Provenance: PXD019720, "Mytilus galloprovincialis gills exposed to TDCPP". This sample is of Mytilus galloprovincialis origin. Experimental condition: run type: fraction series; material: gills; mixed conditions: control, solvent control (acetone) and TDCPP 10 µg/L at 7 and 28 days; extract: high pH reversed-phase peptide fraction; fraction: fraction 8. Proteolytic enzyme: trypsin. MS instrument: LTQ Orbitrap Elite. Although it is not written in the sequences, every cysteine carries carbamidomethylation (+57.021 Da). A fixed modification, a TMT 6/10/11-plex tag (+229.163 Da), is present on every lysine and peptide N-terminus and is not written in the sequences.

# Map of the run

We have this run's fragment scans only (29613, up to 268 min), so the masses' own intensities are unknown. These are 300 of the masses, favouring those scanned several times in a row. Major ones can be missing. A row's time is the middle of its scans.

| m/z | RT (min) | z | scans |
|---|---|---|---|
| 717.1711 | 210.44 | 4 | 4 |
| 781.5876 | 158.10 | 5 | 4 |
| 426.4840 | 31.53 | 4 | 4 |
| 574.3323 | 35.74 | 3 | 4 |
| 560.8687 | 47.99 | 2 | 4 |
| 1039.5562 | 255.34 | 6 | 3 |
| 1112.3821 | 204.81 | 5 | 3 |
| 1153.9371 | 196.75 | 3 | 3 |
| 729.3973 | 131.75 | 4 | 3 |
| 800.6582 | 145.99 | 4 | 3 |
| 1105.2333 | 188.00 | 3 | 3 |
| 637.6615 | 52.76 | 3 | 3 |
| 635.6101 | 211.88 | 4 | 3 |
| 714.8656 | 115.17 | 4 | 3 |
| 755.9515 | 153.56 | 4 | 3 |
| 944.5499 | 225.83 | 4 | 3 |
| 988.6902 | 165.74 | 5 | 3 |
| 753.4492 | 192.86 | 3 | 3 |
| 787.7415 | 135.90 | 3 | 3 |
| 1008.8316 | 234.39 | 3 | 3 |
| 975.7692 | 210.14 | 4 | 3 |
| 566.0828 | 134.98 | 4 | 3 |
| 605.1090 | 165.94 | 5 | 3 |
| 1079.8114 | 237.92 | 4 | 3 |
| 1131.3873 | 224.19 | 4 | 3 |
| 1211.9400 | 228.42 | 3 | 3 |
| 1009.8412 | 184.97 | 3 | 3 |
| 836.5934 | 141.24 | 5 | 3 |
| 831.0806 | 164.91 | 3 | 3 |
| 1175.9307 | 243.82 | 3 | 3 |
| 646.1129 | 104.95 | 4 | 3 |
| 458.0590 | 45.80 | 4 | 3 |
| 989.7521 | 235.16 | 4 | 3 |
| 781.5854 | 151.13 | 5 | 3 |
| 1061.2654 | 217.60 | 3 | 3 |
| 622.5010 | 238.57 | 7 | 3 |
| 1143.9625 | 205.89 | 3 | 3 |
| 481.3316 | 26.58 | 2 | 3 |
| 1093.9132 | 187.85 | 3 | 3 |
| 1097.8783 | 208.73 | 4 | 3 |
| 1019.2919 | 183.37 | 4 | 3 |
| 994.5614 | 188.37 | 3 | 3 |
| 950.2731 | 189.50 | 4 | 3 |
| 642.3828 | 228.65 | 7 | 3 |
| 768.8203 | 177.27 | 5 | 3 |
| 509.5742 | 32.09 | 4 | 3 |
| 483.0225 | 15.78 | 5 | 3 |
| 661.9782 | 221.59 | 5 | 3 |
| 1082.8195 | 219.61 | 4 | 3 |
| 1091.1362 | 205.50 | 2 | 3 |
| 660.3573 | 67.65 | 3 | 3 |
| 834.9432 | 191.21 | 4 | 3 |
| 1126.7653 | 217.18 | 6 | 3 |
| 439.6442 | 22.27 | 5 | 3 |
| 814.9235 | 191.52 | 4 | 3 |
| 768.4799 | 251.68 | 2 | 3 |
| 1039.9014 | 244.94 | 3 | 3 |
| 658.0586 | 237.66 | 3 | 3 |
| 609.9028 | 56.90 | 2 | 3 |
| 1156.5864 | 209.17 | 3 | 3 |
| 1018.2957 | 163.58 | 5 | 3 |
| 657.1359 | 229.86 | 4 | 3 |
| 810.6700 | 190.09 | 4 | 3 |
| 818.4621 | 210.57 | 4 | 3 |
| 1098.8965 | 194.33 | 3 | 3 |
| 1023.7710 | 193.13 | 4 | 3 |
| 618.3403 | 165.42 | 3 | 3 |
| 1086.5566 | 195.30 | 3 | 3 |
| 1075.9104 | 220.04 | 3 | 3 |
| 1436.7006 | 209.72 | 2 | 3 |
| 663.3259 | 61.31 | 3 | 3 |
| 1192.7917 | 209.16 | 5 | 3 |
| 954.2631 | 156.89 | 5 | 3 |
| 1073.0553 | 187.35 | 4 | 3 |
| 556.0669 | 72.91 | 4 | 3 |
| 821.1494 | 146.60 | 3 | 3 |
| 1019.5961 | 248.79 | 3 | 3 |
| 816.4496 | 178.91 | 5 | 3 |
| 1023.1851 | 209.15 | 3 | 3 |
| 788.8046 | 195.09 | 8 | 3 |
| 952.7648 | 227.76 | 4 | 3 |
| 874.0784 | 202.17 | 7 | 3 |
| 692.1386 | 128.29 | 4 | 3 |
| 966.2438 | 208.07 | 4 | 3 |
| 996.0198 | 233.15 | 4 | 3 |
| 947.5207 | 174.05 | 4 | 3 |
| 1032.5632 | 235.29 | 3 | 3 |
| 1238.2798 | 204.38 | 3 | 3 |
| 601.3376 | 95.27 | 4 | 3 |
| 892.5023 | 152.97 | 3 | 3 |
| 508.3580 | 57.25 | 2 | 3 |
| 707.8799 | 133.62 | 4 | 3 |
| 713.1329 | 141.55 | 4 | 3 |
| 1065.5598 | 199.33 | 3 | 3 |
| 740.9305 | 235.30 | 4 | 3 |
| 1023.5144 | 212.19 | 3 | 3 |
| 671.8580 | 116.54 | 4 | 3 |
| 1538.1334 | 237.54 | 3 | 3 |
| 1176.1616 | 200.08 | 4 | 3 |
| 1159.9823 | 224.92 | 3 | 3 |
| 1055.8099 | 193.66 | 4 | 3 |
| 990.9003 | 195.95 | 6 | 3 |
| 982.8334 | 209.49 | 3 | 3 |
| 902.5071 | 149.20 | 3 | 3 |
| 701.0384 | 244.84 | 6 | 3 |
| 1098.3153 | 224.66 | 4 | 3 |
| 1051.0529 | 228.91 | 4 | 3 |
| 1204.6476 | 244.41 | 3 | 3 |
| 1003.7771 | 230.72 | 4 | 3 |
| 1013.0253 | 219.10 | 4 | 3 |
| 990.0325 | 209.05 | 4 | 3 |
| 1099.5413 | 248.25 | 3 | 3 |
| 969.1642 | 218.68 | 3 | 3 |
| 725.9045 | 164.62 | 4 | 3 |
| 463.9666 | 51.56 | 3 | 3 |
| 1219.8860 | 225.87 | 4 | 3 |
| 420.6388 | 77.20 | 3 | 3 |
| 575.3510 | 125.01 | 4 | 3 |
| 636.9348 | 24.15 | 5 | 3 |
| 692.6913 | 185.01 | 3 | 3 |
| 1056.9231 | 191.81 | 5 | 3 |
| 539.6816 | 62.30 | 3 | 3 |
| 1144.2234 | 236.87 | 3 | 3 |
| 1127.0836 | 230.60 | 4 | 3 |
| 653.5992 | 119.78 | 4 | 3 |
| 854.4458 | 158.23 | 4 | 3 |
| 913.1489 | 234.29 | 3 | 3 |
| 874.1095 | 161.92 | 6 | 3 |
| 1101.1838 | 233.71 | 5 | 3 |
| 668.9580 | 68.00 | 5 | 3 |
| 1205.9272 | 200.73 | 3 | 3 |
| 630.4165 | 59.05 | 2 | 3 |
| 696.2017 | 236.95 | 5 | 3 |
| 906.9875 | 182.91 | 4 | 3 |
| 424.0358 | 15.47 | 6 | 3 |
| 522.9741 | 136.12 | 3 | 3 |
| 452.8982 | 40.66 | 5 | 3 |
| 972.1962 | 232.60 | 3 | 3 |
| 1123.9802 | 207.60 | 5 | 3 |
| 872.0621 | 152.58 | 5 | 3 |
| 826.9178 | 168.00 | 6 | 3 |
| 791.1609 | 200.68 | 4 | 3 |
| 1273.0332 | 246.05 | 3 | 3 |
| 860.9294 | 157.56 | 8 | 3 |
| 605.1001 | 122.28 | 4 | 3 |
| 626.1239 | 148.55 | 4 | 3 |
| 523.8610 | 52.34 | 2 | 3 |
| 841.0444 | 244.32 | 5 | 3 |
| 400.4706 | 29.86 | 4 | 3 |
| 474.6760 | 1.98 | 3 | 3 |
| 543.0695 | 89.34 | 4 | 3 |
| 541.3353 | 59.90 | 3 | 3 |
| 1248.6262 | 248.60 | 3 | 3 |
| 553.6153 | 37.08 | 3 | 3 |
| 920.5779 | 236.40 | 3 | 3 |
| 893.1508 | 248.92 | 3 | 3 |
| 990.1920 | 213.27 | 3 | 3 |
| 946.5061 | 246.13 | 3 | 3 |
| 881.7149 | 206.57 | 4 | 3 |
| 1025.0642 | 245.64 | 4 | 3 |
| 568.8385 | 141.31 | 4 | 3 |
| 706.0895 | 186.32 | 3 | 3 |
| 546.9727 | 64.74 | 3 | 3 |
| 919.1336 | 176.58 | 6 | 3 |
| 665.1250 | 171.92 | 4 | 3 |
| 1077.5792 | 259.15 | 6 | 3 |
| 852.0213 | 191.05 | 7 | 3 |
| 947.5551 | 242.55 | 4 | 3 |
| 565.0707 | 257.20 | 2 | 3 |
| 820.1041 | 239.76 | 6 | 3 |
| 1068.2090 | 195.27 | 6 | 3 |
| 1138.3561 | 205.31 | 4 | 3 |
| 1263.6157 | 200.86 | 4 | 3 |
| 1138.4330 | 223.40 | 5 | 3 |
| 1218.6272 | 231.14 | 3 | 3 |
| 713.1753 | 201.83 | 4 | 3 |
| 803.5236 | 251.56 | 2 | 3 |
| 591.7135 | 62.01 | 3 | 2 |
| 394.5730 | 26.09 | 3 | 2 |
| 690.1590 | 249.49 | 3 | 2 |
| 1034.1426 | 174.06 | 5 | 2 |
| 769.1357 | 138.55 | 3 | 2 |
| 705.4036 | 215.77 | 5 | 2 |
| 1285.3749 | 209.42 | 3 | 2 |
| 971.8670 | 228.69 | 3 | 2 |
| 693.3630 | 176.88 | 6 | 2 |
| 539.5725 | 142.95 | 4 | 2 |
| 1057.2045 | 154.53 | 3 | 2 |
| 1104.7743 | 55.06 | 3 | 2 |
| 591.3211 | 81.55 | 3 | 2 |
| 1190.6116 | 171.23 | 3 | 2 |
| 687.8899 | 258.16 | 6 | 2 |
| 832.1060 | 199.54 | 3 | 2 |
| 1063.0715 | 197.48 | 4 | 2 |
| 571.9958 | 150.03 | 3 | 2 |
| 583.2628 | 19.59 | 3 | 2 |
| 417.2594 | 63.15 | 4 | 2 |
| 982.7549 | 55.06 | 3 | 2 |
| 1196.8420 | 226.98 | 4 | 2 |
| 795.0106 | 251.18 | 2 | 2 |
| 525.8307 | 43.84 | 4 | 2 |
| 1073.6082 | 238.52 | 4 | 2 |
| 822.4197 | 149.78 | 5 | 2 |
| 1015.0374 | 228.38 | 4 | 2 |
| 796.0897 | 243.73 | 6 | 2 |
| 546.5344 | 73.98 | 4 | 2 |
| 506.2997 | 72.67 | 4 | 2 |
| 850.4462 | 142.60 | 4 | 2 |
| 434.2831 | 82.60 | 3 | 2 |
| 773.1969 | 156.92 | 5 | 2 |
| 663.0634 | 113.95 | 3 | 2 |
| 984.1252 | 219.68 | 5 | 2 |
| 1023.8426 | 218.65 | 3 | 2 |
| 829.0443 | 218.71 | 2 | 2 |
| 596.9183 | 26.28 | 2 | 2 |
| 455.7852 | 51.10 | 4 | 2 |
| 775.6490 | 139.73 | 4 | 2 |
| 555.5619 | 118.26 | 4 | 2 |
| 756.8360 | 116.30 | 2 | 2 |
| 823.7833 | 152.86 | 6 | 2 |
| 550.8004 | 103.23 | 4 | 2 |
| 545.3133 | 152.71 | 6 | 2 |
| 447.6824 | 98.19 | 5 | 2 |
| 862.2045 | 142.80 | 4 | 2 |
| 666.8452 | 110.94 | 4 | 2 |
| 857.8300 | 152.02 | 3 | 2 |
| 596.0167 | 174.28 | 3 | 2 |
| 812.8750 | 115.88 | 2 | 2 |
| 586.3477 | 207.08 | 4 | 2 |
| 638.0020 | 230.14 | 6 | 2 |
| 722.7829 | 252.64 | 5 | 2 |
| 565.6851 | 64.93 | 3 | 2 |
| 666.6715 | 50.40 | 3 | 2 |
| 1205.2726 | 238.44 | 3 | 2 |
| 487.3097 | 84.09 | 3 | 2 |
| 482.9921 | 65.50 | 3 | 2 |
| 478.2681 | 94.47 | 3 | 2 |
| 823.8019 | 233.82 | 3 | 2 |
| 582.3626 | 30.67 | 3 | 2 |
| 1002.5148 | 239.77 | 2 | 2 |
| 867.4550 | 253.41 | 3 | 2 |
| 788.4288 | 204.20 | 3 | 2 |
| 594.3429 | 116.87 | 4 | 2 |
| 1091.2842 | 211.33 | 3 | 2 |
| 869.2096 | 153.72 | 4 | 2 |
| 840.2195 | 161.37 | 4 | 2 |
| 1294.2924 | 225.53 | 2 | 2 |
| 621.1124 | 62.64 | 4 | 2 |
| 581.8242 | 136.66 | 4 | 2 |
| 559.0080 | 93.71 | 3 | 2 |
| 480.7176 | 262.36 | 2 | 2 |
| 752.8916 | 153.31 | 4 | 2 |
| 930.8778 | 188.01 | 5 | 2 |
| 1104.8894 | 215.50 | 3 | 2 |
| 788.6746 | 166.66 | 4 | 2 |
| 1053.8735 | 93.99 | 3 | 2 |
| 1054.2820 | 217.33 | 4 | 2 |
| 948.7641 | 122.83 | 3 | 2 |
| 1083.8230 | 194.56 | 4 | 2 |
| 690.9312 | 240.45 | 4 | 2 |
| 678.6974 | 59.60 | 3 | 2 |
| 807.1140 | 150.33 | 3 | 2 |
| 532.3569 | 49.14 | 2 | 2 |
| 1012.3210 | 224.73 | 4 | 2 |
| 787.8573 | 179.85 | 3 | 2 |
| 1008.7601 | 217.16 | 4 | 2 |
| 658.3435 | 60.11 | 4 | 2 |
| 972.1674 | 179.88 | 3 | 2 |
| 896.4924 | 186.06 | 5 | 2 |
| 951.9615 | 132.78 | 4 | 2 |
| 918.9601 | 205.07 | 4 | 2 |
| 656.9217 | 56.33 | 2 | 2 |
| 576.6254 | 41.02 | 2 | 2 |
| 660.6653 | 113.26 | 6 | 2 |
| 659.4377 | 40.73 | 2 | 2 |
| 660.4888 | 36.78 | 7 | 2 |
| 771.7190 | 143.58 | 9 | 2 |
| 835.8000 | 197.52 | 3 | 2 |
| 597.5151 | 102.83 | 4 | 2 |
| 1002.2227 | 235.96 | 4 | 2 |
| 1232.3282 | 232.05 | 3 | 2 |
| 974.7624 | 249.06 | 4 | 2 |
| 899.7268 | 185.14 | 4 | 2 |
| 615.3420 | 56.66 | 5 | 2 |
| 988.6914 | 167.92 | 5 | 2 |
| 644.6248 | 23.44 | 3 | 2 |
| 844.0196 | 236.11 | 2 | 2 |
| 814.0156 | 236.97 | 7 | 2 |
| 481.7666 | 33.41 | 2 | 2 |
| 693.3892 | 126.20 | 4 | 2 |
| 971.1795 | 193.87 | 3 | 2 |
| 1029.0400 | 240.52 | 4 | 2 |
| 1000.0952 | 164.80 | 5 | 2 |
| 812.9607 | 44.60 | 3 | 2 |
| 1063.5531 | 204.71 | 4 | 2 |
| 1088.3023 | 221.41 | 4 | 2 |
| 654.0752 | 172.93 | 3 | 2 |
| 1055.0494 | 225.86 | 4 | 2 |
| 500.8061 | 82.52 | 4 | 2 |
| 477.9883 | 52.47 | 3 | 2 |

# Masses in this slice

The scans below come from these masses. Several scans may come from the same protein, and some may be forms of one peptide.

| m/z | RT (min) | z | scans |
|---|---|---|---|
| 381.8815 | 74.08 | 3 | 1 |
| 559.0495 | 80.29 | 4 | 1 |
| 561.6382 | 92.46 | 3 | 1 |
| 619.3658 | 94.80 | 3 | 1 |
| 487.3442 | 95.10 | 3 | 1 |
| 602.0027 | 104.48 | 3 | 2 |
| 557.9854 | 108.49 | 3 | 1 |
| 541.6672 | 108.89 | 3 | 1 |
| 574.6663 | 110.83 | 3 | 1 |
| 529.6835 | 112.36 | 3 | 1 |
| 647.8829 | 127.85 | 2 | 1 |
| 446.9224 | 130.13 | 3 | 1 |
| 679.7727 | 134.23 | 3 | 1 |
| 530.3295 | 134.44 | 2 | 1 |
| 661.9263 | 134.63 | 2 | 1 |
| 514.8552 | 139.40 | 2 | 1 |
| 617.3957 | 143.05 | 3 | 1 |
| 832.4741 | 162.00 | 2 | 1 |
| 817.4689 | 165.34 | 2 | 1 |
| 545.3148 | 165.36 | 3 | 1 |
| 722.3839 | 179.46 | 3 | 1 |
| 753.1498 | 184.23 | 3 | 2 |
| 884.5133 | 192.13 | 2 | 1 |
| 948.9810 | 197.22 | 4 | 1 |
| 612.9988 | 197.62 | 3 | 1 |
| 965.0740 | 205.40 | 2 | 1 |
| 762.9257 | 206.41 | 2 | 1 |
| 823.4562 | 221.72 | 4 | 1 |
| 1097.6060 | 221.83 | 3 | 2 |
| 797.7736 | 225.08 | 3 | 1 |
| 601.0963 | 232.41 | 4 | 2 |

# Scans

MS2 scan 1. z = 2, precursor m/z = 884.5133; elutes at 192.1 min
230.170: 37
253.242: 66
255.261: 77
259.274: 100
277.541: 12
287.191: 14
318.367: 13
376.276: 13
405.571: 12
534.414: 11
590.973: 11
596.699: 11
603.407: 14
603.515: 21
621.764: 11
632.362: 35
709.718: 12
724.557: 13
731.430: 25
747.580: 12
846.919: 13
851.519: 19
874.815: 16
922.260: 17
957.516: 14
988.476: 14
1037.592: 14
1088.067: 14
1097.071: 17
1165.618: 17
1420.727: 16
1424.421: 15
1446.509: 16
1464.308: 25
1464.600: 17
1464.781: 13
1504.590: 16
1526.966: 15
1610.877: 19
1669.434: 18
Ranked matches:
  GPTFVWTFNLK (99%)
Peak identities: {"y1": 376.276, "y3": 603.407, "y5": 851.519, "y6": 1037.592, "b1": 287.191, "b4": 632.362, "b5": 731.430, "b8": 1165.618, "tag ion": 230.170}

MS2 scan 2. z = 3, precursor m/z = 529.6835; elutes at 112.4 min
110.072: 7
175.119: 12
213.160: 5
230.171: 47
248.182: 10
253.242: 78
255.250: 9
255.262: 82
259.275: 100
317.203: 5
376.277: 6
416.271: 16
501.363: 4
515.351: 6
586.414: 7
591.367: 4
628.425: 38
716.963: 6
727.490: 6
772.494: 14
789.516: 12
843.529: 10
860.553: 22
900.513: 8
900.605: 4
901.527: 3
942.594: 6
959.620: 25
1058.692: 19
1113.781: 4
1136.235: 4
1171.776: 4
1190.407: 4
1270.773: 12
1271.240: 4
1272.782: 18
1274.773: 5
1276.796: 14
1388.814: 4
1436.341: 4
Ranked matches:
  SVLVVAGSLKR (99%)
Peak identities: {"y1": 175.119, "y5": 789.516, "y6": 860.553, "y7": 959.620, "y8": 1058.692, "y9": 1171.776, "b1": 317.203, "b2": 416.271, "b4": 628.425, "b5": 727.490, "y2-NH3": 515.351, "y5-NH3": 772.494, "y6-NH3": 843.529, "a3": 501.363, "tag ion": 230.171}

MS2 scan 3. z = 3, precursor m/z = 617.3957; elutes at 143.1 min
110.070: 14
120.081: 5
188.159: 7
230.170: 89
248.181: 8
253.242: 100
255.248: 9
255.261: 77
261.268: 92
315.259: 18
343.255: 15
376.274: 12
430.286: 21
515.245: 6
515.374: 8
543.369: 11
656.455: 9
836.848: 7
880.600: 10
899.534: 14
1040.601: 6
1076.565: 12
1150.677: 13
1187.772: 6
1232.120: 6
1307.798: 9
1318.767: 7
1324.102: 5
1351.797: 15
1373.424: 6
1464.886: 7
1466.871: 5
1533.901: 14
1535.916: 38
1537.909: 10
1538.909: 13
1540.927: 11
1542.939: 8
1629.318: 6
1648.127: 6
Ranked matches:
  ISIINEAFKK (99%)
Peak identities: {"y1": 376.274, "y3": 880.600, "y7": 1307.798, "b1": 343.255, "b2": 430.286, "b3": 543.369, "b4": 656.455, "b6": 899.534, "a1": 315.259, "a3": 515.374, "imm(F)": 120.081, "tag ion": 230.170}

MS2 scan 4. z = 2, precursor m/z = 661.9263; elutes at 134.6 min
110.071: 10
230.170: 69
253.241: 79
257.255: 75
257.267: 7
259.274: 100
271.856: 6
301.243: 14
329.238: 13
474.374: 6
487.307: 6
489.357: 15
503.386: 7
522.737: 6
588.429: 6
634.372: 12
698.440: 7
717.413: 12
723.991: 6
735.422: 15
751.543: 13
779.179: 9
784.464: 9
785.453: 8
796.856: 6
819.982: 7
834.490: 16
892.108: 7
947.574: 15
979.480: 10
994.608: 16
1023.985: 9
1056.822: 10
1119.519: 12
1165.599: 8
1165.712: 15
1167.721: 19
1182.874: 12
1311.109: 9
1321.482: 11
Ranked matches:
  VSAFTVIK (99%)
Peak identities: {"y2": 489.357, "y3": 588.429, "y7": 994.608, "b1": 329.238, "b3": 487.307, "b4": 634.372, "b5": 735.422, "b6": 834.490, "b7": 947.574, "b5-H2O": 717.413, "a1": 301.243, "tag ion": 230.170}

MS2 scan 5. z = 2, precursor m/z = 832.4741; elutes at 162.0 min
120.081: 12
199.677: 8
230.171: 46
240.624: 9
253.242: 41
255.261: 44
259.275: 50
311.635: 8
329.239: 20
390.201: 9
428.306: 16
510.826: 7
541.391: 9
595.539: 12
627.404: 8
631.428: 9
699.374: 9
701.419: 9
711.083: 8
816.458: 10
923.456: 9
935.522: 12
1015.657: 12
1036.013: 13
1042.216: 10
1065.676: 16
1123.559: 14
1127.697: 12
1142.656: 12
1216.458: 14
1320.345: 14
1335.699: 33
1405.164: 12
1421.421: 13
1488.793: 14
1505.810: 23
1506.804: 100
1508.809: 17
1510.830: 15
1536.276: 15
Ranked matches:
  VVLCFSPVGSTLR (99%)
Peak identities: {"y8": 816.458, "y10": 1123.559, "y12": 1335.699, "b1": 329.239, "b2": 428.306, "b3": 541.391, "b4": 701.419, "b6": 935.522, "imm(F)": 120.081, "tag ion": 230.171}

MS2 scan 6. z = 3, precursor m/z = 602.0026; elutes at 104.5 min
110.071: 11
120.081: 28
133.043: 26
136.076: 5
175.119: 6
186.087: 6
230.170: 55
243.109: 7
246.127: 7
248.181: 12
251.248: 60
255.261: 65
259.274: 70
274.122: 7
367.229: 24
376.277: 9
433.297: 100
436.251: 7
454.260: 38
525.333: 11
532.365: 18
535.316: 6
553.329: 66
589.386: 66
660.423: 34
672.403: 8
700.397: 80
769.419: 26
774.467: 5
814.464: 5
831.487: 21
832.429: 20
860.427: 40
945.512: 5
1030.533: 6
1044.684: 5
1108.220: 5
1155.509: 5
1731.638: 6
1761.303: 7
Ranked matches:
  HSVFCLGNAGVGK (99%)
Peak identities: {"y1": 376.277, "y2": 433.297, "y3": 532.365, "y4": 589.386, "y5": 660.423, "y6": 774.467, "y7": 831.487, "b1": 367.229, "b2": 454.260, "b3": 553.329, "b4": 700.397, "b5": 860.427, "b7": 1030.533, "y7-NH3": 814.464, "b2-H2O": 436.251, "b3-H2O": 535.316, "a3": 525.333, "a4": 672.403, "a5": 832.429, "int. NA": 186.087, "int. GNA": 243.109, "int. CL-CO": 246.127, "int. CL": 274.122, "imm(H)": 110.071, "imm(F)": 120.081, "imm(C(cam))": 133.043, "tag ion": 230.170}

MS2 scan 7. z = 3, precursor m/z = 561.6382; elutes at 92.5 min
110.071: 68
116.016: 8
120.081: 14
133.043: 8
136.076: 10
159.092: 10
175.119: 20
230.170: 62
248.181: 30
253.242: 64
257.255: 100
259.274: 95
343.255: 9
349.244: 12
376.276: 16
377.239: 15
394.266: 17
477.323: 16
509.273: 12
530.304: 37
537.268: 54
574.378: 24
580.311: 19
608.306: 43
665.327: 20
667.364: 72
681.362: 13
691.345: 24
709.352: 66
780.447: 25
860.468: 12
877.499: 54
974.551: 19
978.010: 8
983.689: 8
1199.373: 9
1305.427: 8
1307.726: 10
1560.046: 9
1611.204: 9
Ranked matches:
  FCATPPIHGNLAR (99%)
Peak identities: {"y1": 175.119, "y5": 530.304, "y6": 667.364, "y7": 780.447, "y8": 877.499, "y9": 974.551, "b1": 377.239, "b2": 537.268, "b3": 608.306, "b4": 709.352, "y8-NH3": 860.468, "b4-H2O": 691.345, "a1": 349.244, "a2": 509.273, "a3": 580.311, "a4": 681.362, "imm(H)": 110.071, "imm(F)": 120.081, "imm(C(cam))": 133.043, "tag ion": 230.170}

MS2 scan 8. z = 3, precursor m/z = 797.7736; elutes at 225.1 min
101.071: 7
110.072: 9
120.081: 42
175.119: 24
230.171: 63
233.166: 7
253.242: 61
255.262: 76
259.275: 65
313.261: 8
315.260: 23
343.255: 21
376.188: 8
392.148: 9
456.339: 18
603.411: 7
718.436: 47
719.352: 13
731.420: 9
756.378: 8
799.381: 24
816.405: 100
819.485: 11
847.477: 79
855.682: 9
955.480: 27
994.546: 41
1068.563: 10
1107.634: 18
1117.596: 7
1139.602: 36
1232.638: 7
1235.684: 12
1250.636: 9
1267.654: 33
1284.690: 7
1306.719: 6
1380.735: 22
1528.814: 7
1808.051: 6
Ranked matches:
  ILFDEFLQAIRPPMSQTR (99%)
Peak identities: {"y1": 175.119, "y6": 719.352, "y7": 816.405, "y11": 1284.690, "b1": 343.255, "b2": 456.339, "b3": 603.411, "b4": 718.436, "b5": 847.477, "b6": 994.546, "b7": 1107.634, "b8": 1235.684, "b9": 1306.719, "y7-NH3": 799.381, "y8-NH3": 955.480, "y9-NH3": 1068.563, "y10-NH3": 1139.602, "y11-NH3": 1267.654, "y12-NH3": 1380.735, "a1": 315.260, "a5": 819.485, "int. LFD": 376.188, "int. FDE": 392.148, "imm(Q)": 101.071, "imm(F)": 120.081, "tag ion": 230.171}

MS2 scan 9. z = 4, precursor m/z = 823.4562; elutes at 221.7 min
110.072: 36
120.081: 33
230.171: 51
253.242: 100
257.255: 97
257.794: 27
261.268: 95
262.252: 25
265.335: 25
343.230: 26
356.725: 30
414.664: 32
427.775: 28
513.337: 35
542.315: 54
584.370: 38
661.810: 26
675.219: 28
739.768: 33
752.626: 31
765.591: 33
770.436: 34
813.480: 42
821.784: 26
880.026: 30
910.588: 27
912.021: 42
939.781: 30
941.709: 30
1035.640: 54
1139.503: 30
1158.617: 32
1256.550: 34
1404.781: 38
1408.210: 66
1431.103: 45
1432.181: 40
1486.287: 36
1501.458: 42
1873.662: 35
Ranked matches:
  TPNPSSTSLFETGLLISSGLFVTQAHK (60%)
Peak identities: {"y2": 513.337, "y3": 584.370, "y5": 813.480, "b3": 542.315, "imm(H)": 110.072, "imm(F)": 120.081, "tag ion": 230.171}

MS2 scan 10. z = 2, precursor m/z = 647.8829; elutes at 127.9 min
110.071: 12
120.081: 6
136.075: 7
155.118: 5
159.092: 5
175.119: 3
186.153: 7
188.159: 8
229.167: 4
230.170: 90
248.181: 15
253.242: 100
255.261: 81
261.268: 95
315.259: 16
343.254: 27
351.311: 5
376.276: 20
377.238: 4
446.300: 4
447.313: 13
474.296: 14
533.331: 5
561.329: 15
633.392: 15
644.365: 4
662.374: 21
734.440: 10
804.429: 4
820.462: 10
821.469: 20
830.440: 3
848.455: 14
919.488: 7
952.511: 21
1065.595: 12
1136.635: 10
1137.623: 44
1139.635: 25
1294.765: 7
Ranked matches:
  LMSTWAK (99%)
Peak identities: {"y1": 376.276, "y2": 447.313, "y3": 633.392, "y4": 734.440, "y5": 821.469, "y6": 952.511, "b1": 343.254, "b2": 474.296, "b3": 561.329, "b4": 662.374, "b5": 848.455, "b6": 919.488, "b4-H2O": 644.365, "b5-H2O": 830.440, "a1": 315.259, "a2": 446.300, "a3": 533.331, "a5": 820.462, "p": 1294.765, "imm(W)": 159.092, "tag ion": 230.170}

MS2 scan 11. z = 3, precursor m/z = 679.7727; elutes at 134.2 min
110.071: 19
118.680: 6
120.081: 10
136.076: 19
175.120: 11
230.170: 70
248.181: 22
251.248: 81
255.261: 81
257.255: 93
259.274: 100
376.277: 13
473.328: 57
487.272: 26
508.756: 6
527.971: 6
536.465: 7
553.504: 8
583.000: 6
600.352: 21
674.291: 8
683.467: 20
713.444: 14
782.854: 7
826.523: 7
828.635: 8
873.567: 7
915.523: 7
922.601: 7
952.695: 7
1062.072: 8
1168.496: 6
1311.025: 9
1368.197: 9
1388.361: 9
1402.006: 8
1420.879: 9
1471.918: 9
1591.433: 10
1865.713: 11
Ranked matches:
  AADIILGNKPLPK (99%)
Peak identities: {"y1": 376.277, "y2": 473.328, "y4": 683.467, "b3": 487.272, "b4": 600.352, "b5": 713.444, "b6": 826.523, "tag ion": 230.170}

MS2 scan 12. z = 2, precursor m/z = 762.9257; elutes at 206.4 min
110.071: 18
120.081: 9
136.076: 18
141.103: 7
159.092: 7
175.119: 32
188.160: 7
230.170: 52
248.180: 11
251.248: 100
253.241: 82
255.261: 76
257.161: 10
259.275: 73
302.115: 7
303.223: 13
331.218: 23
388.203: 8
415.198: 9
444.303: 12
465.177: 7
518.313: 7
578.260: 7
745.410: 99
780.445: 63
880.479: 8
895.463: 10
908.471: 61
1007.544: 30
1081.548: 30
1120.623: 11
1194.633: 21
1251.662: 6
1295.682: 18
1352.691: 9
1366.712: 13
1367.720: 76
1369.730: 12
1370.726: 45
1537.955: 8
Ranked matches:
  TLWDYVIMVR (99%)
Peak identities: {"y1": 175.119, "y4": 518.313, "y6": 780.445, "y7": 895.463, "y8": 1081.548, "y9": 1194.633, "b1": 331.218, "b2": 444.303, "b4": 745.410, "b5": 908.471, "b6": 1007.544, "b7": 1120.623, "b8": 1251.662, "y2-NH3": 257.161, "y3-NH3": 388.203, "a1": 303.223, "a5": 880.479, "int. WD": 302.115, "int. LWD": 415.198, "int. WDY": 465.177, "int. LWDY": 578.260, "imm(Y)": 136.076, "imm(W)": 159.092, "tag ion": 230.170}

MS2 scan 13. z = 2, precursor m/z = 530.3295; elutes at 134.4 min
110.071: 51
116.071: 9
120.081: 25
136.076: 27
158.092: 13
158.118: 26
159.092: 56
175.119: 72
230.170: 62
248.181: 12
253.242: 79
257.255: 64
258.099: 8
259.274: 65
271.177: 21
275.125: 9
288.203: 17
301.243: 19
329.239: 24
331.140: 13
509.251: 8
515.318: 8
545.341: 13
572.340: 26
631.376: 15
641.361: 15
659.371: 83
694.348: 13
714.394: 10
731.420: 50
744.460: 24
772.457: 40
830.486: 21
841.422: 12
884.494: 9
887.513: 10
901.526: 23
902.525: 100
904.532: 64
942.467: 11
Ranked matches:
  VWGSLIR (99%)
Peak identities: {"y1": 175.119, "y2": 288.203, "y5": 545.341, "y6": 731.420, "b1": 329.239, "b2": 515.318, "b3": 572.340, "b4": 659.371, "b5": 772.457, "y1-NH3": 158.092, "y2-NH3": 271.177, "y6-NH3": 714.394, "b4-H2O": 641.361, "a1": 301.243, "a4": 631.376, "a5": 744.460, "int. WGS": 331.140, "imm(W)": 159.092, "tag ion": 230.170}

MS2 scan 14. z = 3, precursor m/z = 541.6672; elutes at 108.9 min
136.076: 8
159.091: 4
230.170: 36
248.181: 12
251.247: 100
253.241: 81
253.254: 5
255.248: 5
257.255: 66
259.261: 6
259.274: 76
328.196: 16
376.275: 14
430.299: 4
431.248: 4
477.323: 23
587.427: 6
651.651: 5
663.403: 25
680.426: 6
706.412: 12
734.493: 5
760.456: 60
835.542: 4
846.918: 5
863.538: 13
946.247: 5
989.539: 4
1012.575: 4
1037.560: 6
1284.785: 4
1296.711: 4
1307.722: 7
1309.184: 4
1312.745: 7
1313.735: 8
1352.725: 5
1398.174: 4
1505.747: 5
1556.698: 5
Ranked matches:
  KFEPWTK (99%)
Peak identities: {"y1": 376.275, "y2": 477.323, "y3": 663.403, "y4": 760.456, "b1": 587.427, "b2": 734.493, "b3": 863.538, "a3": 835.542, "imm(W)": 159.091, "tag ion": 230.170}

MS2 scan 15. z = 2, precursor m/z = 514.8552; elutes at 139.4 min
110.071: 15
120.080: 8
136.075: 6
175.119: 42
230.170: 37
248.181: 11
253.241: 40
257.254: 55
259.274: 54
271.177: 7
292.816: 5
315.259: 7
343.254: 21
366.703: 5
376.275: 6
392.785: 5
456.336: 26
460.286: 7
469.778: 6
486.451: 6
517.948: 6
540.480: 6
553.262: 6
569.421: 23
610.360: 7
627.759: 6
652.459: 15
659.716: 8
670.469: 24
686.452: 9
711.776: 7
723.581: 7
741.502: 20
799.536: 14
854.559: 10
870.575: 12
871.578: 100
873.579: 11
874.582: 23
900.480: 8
Ranked matches:
  LLITALR (95%)
Peak identities: {"y1": 175.119, "y4": 460.286, "y6": 686.452, "b1": 343.254, "b2": 456.336, "b3": 569.421, "b4": 670.469, "b5": 741.502, "y2-NH3": 271.177, "b4-H2O": 652.459, "a1": 315.259, "tag ion": 230.170}

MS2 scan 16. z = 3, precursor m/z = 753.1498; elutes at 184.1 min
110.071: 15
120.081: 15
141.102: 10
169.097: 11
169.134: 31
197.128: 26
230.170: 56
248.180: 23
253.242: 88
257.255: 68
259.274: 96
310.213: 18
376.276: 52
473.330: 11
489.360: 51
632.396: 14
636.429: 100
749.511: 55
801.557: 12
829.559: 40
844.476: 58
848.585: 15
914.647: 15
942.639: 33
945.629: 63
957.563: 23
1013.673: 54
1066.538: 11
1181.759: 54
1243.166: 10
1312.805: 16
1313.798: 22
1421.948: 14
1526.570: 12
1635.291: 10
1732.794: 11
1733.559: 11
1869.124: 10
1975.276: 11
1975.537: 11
Ranked matches:
  LKELAPAMPVIFIK (99%)
Peak identities: {"y1": 376.276, "y2": 489.360, "y3": 636.429, "y4": 749.511, "y5": 848.585, "y6": 945.629, "b3": 829.559, "b4": 942.639, "b5": 1013.673, "b7": 1181.759, "b8": 1312.805, "a3": 801.557, "a4": 914.647, "int. AP-CO": 141.102, "int. AP": 169.097, "int. PV-CO": 169.134, "int. PV": 197.128, "int. PVI": 310.213, "imm(F)": 120.081, "tag ion": 230.170, "b8 iso1": 1313.798}

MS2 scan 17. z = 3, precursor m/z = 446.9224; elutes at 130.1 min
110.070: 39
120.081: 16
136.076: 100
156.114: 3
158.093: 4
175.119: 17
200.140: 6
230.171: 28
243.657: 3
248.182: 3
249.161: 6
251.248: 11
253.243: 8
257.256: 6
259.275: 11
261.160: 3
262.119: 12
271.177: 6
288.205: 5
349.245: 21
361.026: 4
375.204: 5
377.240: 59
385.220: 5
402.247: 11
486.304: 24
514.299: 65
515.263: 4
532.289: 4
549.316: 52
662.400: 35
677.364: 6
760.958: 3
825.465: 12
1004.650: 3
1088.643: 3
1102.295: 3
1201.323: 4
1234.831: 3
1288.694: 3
Ranked matches:
  FHYIFNLR (99%)
Peak identities: {"y1": 175.119, "y2": 288.205, "y3": 402.247, "y4": 549.316, "y5": 662.400, "y6": 825.465, "b1": 377.240, "b2": 514.299, "b3": 677.364, "y1-NH3": 158.093, "y2-NH3": 271.177, "y3-NH3": 385.220, "y4-NH3": 532.289, "a1": 349.245, "a2": 486.304, "int. IF": 261.160, "int. FN": 262.119, "int. IFN": 375.204, "imm(H)": 110.070, "imm(F)": 120.081, "imm(Y)": 136.076, "tag ion": 230.171}

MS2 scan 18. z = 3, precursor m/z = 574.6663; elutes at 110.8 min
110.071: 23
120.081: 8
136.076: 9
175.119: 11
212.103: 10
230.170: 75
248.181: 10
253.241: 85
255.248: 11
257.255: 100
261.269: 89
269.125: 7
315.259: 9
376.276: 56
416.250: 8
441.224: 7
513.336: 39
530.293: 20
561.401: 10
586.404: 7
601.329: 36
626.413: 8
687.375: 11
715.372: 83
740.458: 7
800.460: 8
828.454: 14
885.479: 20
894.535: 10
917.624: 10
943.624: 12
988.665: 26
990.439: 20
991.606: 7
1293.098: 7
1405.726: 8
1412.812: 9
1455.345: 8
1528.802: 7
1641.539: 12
Ranked matches:
  WNANIGPNLHK (99%)
Peak identities: {"y1": 376.276, "y2": 513.336, "y3": 626.413, "y4": 740.458, "y6": 894.535, "b1": 416.250, "b2": 530.293, "b3": 601.329, "b4": 715.372, "b5": 828.454, "b6": 885.479, "a4": 687.375, "a5": 800.460, "int. GPN": 269.125, "imm(H)": 110.071, "tag ion": 230.170}

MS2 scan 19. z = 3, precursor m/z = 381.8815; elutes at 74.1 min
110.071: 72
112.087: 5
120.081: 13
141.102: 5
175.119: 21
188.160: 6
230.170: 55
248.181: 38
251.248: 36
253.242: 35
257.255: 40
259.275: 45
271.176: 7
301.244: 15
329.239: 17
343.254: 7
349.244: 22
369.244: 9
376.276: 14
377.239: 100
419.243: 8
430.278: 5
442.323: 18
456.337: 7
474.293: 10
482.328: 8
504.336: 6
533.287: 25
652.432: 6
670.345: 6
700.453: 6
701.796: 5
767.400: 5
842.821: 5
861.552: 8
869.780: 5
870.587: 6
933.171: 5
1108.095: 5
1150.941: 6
Ranked matches:
  FPHNMIR (85%)
Peak identities: {"y1": 175.119, "y3": 419.243, "y4": 533.287, "y5": 670.345, "y6": 767.400, "b1": 377.239, "b2": 474.293, "y2-NH3": 271.176, "a1": 349.244, "imm(H)": 110.071, "imm(R-NH3)": 112.087, "imm(F)": 120.081, "tag ion": 230.170}

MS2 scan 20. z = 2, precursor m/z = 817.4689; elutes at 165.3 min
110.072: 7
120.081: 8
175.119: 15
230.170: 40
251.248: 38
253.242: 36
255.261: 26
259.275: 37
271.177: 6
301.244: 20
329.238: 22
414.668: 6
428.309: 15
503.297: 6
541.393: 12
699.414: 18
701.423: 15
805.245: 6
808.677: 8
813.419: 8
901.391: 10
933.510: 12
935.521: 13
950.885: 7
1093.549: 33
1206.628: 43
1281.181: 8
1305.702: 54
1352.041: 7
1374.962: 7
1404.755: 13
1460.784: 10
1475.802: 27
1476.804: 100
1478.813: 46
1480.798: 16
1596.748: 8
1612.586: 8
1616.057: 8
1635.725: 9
Ranked matches:
  VVLCFSPVGSALR (99%)
Peak identities: {"y1": 175.119, "y5": 503.297, "y7": 699.414, "y9": 933.510, "y10": 1093.549, "y11": 1206.628, "y12": 1305.702, "b1": 329.238, "b2": 428.309, "b3": 541.393, "b4": 701.423, "b6": 935.521, "y2-NH3": 271.177, "a1": 301.244, "imm(F)": 120.081, "tag ion": 230.170}

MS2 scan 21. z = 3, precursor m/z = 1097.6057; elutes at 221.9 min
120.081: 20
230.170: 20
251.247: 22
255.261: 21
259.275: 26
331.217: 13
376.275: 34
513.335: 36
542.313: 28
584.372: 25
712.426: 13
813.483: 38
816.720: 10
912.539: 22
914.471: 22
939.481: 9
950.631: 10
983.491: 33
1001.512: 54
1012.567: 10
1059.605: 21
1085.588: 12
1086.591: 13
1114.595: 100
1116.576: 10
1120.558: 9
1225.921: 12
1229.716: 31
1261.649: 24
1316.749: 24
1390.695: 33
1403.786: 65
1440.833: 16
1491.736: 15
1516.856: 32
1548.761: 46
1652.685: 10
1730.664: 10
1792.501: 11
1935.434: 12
Ranked matches:
  TPNPSSTSLFETGLLISSGLFVTQAHK (99%)
Peak identities: {"y1": 376.275, "y2": 513.335, "y3": 584.372, "y4": 712.426, "y5": 813.483, "y6": 912.539, "y7": 1059.605, "y9": 1229.716, "y10": 1316.749, "y11": 1403.786, "y12": 1516.856, "b1": 331.217, "b3": 542.313, "b7": 914.471, "b8": 1001.512, "b9": 1114.595, "b10": 1261.649, "b11": 1390.695, "b12": 1491.736, "b13": 1548.761, "b8-H2O": 983.491, "a9": 1086.591, "imm(F)": 120.081, "tag ion": 230.170}

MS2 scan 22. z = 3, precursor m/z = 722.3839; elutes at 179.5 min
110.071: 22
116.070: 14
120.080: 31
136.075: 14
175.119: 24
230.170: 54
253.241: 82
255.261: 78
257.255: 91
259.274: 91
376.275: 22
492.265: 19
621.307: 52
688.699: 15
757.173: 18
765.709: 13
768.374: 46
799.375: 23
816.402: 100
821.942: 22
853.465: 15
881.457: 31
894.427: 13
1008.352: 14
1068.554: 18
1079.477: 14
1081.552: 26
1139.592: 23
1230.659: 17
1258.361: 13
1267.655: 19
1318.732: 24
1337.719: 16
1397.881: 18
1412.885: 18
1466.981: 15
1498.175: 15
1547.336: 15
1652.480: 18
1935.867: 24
Against scan 8, this peptide measures about 226.17 Da lighter. Recurring here: that scan's y1 and y7. Shifted by that mass: that scan's b4 to 492.265 (b2 here), b5 to 621.307 (b3 here), b6 to 768.374 (b4 here), b7 to 881.457 (b5 here).
Ranked matches:
  FDEFLQAIRPPMSQTR (90%)
Peak identities: {"y1": 175.119, "y7": 816.402, "b2": 492.265, "b3": 621.307, "b4": 768.374, "b5": 881.457, "y7-NH3": 799.375, "y9-NH3": 1068.554, "y10-NH3": 1139.592, "y11-NH3": 1267.655, "a5": 853.465, "imm(F)": 120.080, "tag ion": 230.170}

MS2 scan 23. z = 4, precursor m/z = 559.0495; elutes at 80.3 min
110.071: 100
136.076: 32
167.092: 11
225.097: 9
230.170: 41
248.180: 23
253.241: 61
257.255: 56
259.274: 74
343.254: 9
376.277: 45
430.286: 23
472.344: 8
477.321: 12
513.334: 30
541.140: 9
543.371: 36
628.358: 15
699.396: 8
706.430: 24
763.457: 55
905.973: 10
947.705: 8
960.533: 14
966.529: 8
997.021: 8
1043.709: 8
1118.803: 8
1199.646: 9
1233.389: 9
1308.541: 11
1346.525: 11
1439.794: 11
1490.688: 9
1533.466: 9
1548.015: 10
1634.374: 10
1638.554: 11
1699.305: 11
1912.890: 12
Ranked matches:
  LSIYGHSQAYGQADHK (99%)
Peak identities: {"y1": 376.277, "y2": 513.334, "y3": 628.358, "y4": 699.396, "b1": 343.254, "b2": 430.286, "b3": 543.371, "b4": 706.430, "b5": 763.457, "int. HS": 225.097, "imm(H)": 110.071, "imm(Y)": 136.076, "tag ion": 230.170}

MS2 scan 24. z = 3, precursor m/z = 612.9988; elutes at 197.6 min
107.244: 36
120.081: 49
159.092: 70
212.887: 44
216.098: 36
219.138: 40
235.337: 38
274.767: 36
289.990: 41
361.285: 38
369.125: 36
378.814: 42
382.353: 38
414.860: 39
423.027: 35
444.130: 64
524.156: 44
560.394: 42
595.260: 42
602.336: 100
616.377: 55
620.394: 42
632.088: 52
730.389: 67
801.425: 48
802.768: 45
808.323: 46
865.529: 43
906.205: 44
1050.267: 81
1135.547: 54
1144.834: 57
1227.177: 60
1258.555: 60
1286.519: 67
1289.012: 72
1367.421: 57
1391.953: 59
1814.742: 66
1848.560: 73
Ranked matches:
  VDSAQAFSWLSQLR (90%)
Peak identities: {"y5": 616.377, "b4": 602.336, "b5": 730.389, "b6": 801.425, "imm(F)": 120.081, "imm(W)": 159.092}

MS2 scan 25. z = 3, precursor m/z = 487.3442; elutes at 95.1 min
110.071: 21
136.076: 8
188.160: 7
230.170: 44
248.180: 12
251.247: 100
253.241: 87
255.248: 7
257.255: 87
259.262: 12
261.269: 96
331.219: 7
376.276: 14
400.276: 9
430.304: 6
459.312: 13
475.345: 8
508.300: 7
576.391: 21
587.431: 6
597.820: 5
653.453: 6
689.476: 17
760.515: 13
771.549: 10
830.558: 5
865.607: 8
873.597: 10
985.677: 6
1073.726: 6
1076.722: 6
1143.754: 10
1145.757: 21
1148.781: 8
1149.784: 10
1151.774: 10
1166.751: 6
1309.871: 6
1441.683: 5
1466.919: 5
Ranked matches:
  KIAITVK (90%)
Peak identities: {"y1": 376.276, "y2": 475.345, "y3": 576.391, "y4": 689.476, "y5": 760.515, "y6": 873.597, "b1": 587.431, "b3": 771.549, "b5": 985.677, "tag ion": 230.170}

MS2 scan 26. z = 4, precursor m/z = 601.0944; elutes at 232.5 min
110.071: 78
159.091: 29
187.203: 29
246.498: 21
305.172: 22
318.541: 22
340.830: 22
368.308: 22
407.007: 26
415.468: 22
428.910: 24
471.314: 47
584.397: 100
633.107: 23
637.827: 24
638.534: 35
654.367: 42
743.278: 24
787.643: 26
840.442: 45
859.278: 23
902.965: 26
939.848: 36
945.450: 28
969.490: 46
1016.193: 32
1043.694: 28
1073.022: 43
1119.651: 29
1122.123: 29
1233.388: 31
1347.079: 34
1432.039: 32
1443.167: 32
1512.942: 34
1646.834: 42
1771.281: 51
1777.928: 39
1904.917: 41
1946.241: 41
Ranked matches:
  QLIHAIESVVIEWTHQIR (90%)
Peak identities: {"y5": 654.367, "y6": 840.442, "y7": 969.490, "b2": 471.314, "b3": 584.397, "imm(H)": 110.071, "imm(W)": 159.091}

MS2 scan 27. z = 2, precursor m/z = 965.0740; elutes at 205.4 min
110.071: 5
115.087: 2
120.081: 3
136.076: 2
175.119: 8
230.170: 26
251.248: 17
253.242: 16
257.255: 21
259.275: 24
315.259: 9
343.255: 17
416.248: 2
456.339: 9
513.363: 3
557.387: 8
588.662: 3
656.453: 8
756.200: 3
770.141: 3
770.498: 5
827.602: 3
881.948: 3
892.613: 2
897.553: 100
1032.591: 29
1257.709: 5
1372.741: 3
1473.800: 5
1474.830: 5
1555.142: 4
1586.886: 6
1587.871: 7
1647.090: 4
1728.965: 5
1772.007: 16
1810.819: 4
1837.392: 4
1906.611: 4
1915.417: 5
Ranked matches:
  LITVNFDPQLTAVLR (99%)
Peak identities: {"y1": 175.119, "y8": 897.553, "y13": 1473.800, "y14": 1586.886, "b1": 343.255, "b2": 456.339, "b3": 557.387, "b4": 656.453, "b5": 770.498, "b7": 1032.591, "b9": 1257.709, "a1": 315.259, "imm(F)": 120.081, "tag ion": 230.170}

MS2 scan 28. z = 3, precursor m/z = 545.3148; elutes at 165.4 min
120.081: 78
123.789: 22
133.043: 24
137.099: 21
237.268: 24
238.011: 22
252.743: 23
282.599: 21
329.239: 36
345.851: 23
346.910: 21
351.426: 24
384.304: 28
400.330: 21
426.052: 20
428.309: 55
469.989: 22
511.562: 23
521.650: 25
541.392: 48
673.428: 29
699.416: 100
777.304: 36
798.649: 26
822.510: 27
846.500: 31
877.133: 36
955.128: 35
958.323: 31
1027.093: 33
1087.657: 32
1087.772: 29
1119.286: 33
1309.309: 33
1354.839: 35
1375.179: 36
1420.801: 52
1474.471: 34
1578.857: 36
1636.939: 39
The same neutral mass as scan 20, in a different charge state and at about the same time. Recurring here: that scan's b1, b2, b3 and y7.
Ranked matches:
  VVLCFSPVGSALR (90%)
Peak identities: {"y7": 699.416, "b1": 329.239, "b2": 428.309, "b3": 541.392, "imm(F)": 120.081, "imm(C(cam))": 133.043}

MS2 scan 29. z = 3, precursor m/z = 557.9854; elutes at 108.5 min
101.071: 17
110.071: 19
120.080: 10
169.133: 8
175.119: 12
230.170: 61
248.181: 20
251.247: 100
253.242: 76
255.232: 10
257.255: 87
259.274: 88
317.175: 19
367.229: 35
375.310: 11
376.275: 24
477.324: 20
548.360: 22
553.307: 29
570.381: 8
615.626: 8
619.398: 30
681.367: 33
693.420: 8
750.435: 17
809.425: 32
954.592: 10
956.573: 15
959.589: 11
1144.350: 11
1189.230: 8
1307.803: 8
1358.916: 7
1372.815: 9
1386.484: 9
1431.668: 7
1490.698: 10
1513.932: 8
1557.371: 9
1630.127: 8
Ranked matches:
  HWQQLMAATK (99%)
Peak identities: {"y1": 376.275, "y2": 477.324, "y3": 548.360, "y4": 619.398, "y5": 750.435, "b1": 367.229, "b2": 553.307, "b3": 681.367, "b4": 809.425, "imm(Q)": 101.071, "imm(H)": 110.071, "tag ion": 230.170}

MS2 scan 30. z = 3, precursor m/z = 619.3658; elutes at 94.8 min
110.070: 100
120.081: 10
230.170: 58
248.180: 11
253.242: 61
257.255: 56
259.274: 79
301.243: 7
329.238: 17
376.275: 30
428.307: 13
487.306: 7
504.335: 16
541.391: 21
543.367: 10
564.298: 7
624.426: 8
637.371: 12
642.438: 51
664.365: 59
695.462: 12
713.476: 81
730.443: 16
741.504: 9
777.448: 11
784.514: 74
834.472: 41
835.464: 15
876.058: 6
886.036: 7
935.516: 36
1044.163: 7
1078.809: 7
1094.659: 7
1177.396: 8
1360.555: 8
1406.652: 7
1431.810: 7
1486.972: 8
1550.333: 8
Ranked matches:
  VVLTAAHTGICQK (99%)
Peak identities: {"y1": 376.275, "y2": 504.335, "y3": 664.365, "y4": 777.448, "y5": 834.472, "y6": 935.516, "b1": 329.238, "b2": 428.307, "b3": 541.391, "b4": 642.438, "b5": 713.476, "b6": 784.514, "y2-NH3": 487.306, "b4-H2O": 624.426, "b5-H2O": 695.462, "a1": 301.243, "imm(H)": 110.070, "tag ion": 230.170}

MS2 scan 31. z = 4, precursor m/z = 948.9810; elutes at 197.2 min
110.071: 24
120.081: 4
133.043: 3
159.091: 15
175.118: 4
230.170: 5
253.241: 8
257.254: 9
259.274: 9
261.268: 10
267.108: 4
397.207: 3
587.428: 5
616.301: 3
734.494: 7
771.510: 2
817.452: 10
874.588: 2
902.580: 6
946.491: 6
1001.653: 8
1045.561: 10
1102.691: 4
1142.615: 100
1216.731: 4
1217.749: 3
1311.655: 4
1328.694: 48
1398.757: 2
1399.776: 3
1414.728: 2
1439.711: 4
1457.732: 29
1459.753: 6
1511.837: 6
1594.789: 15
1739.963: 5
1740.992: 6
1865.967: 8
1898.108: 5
Ranked matches:
  KFPAVTNCTCIDWFHEWPVEALNSVSAR (99%)
Peak identities: {"y1": 175.118, "y8": 817.452, "y9": 946.491, "y10": 1045.561, "y11": 1142.615, "y12": 1328.694, "y13": 1457.732, "y14": 1594.789, "b1": 587.428, "b2": 734.494, "b4": 902.580, "b5": 1001.653, "b6": 1102.691, "b7": 1216.731, "b12": 1865.967, "y6-NH3": 616.301, "y12-NH3": 1311.655, "y13-H2O": 1439.711, "a4": 874.588, "int. HE": 267.108, "int. PVEA": 397.207, "imm(H)": 110.071, "imm(F)": 120.081, "imm(C(cam))": 133.043, "imm(W)": 159.091, "tag ion": 230.170}

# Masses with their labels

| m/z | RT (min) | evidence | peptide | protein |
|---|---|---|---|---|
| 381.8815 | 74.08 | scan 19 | FPHNMIR | Choline dehydrogenase (A0A8B6FLW8) |
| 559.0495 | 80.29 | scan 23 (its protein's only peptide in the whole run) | LSIYGHSQAYGQADHK | Phosphohistidine phosphatase (A0A8B6FX39) (rests on one peptide) |
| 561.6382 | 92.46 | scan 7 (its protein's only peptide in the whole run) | FCATPPIHGNLAR | Sorbitol dehydrogenase (A0A8B6C0Z1) (rests on one peptide) |
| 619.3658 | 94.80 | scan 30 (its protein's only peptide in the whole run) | VVLTAAHTGICQK | CUB domain-containing protein (A0A8B6FS45) (rests on one peptide) |
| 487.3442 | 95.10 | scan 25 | KIAITVK | Dynein heavy chain, axonemal (A0A8B6DPS1) |
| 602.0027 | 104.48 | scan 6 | HSVFCLGNAGVGK | Dynein heavy chain, axonemal (A0A8B6DPS1) |
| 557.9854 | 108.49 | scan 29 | HWQQLMAATK | Dynein heavy chain, axonemal (A0A8B6DPS1) |
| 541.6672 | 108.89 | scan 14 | KFEPWTK | Dynein heavy chain, axonemal (A0A8B6DPS1) |
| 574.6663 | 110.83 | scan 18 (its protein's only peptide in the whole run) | WNANIGPNLHK | tRNA (Cytosine34-C5)-methyltransferase (A0A8B6GT13) (rests on one peptide) |
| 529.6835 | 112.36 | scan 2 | SVLVVAGSLKR | Dynein heavy chain, axonemal (A0A8B6DPS1) |
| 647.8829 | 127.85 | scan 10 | LMSTWAK | Dynein heavy chain, axonemal (A0A8B6DPS1) |
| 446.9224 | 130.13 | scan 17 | FHYIFNLR | Dynein heavy chain, axonemal (A0A8B6DPS1) |
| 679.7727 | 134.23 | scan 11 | AADIILGNKPLPK | Choline dehydrogenase (A0A8B6FLW8) |
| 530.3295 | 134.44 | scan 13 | VWGSLIR | Dynein heavy chain, axonemal (A0A8B6DPS1) |
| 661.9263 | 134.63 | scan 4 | VSAFTVIK | dolichyl-diphosphooligosaccharide--protein glycotransferase (A0A8B6GD52) |
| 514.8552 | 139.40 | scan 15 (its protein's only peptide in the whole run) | LLITALR | Pyruvate carboxylase (A0A8B6G4G5) (rests on one peptide) |
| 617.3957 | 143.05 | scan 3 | ISIINEAFKK | a variant or close relative of EF-hand domain-containing protein (A0A8B6CN84) |
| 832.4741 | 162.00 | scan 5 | VVLCFSPVGSTLR | a variant or close relative of Dynein heavy chain, axonemal (A0A8B6DPS1) |
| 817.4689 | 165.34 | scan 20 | VVLCFSPVGSALR | Dynein heavy chain, axonemal (A0A8B6DPS1) |
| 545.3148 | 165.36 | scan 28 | VVLCFSPVGSALR | Dynein heavy chain, axonemal (A0A8B6DPS1) |
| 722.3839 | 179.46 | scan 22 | FDEFLQAIRPPMSQTR | EF-hand domain-containing protein (A0A8B6CN84) |
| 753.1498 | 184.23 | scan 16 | LKELAPAMPVIFIK | Dynein heavy chain, axonemal (A0A8B6DPS1) |
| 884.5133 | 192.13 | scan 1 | GPTFVWTFNLK | Dynein heavy chain, axonemal (A0A8B6DPS1) |
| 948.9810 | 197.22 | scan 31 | KFPAVTNCTCIDWFHEWPVEALNSVSAR | Dynein heavy chain, axonemal (A0A8B6DPS1) |
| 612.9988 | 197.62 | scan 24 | VDSAQAFSWLSQLR | Dynein heavy chain, axonemal (A0A8B6DPS1) |
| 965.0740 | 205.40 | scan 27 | LITVNFDPQLTAVLR | a variant or close relative of Dynein heavy chain, axonemal (A0A8B6DPS1) |
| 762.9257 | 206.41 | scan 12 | TLWDYVIMVR | Dynein heavy chain, axonemal (A0A8B6DPS1) |
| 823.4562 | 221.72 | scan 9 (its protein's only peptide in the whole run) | TPNPSSTSLFETGLLISSGLFVTQAHK (uncertain) | COX3, if the peptide is right (rests on one peptide) |
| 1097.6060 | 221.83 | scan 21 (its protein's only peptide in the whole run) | TPNPSSTSLFETGLLISSGLFVTQAHK | COX3 (rests on one peptide) |
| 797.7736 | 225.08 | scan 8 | ILFDEFLQAIRPPMSQTR | EF-hand domain-containing protein (A0A8B6CN84) |
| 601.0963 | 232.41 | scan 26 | QLIHAIESVVIEWTHQIR | a variant or close relative of Dynein heavy chain, axonemal (A0A8B6DPS1) |

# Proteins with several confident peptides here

- Scans 1, 2, 5, 6, 10, 12, 13, 14, 16, 17, 20, 24, 25, 26, 27, 28, 29 and 31: 17 peptides of Dynein heavy chain, axonemal (MGAL_10B063050, A0A8B6DPS1) or of its close relatives.
- Scans 3, 8 and 22: 3 peptides of EF-hand domain-containing protein (MGAL_10B024409, A0A8B6CN84) or of its close relatives.
- Scans 11 and 19: 2 peptides of Choline dehydrogenase (MGAL_10B004822, A0A8B6FLW8). These scans cover residues 548-554 and 758-770 of its 785 residues.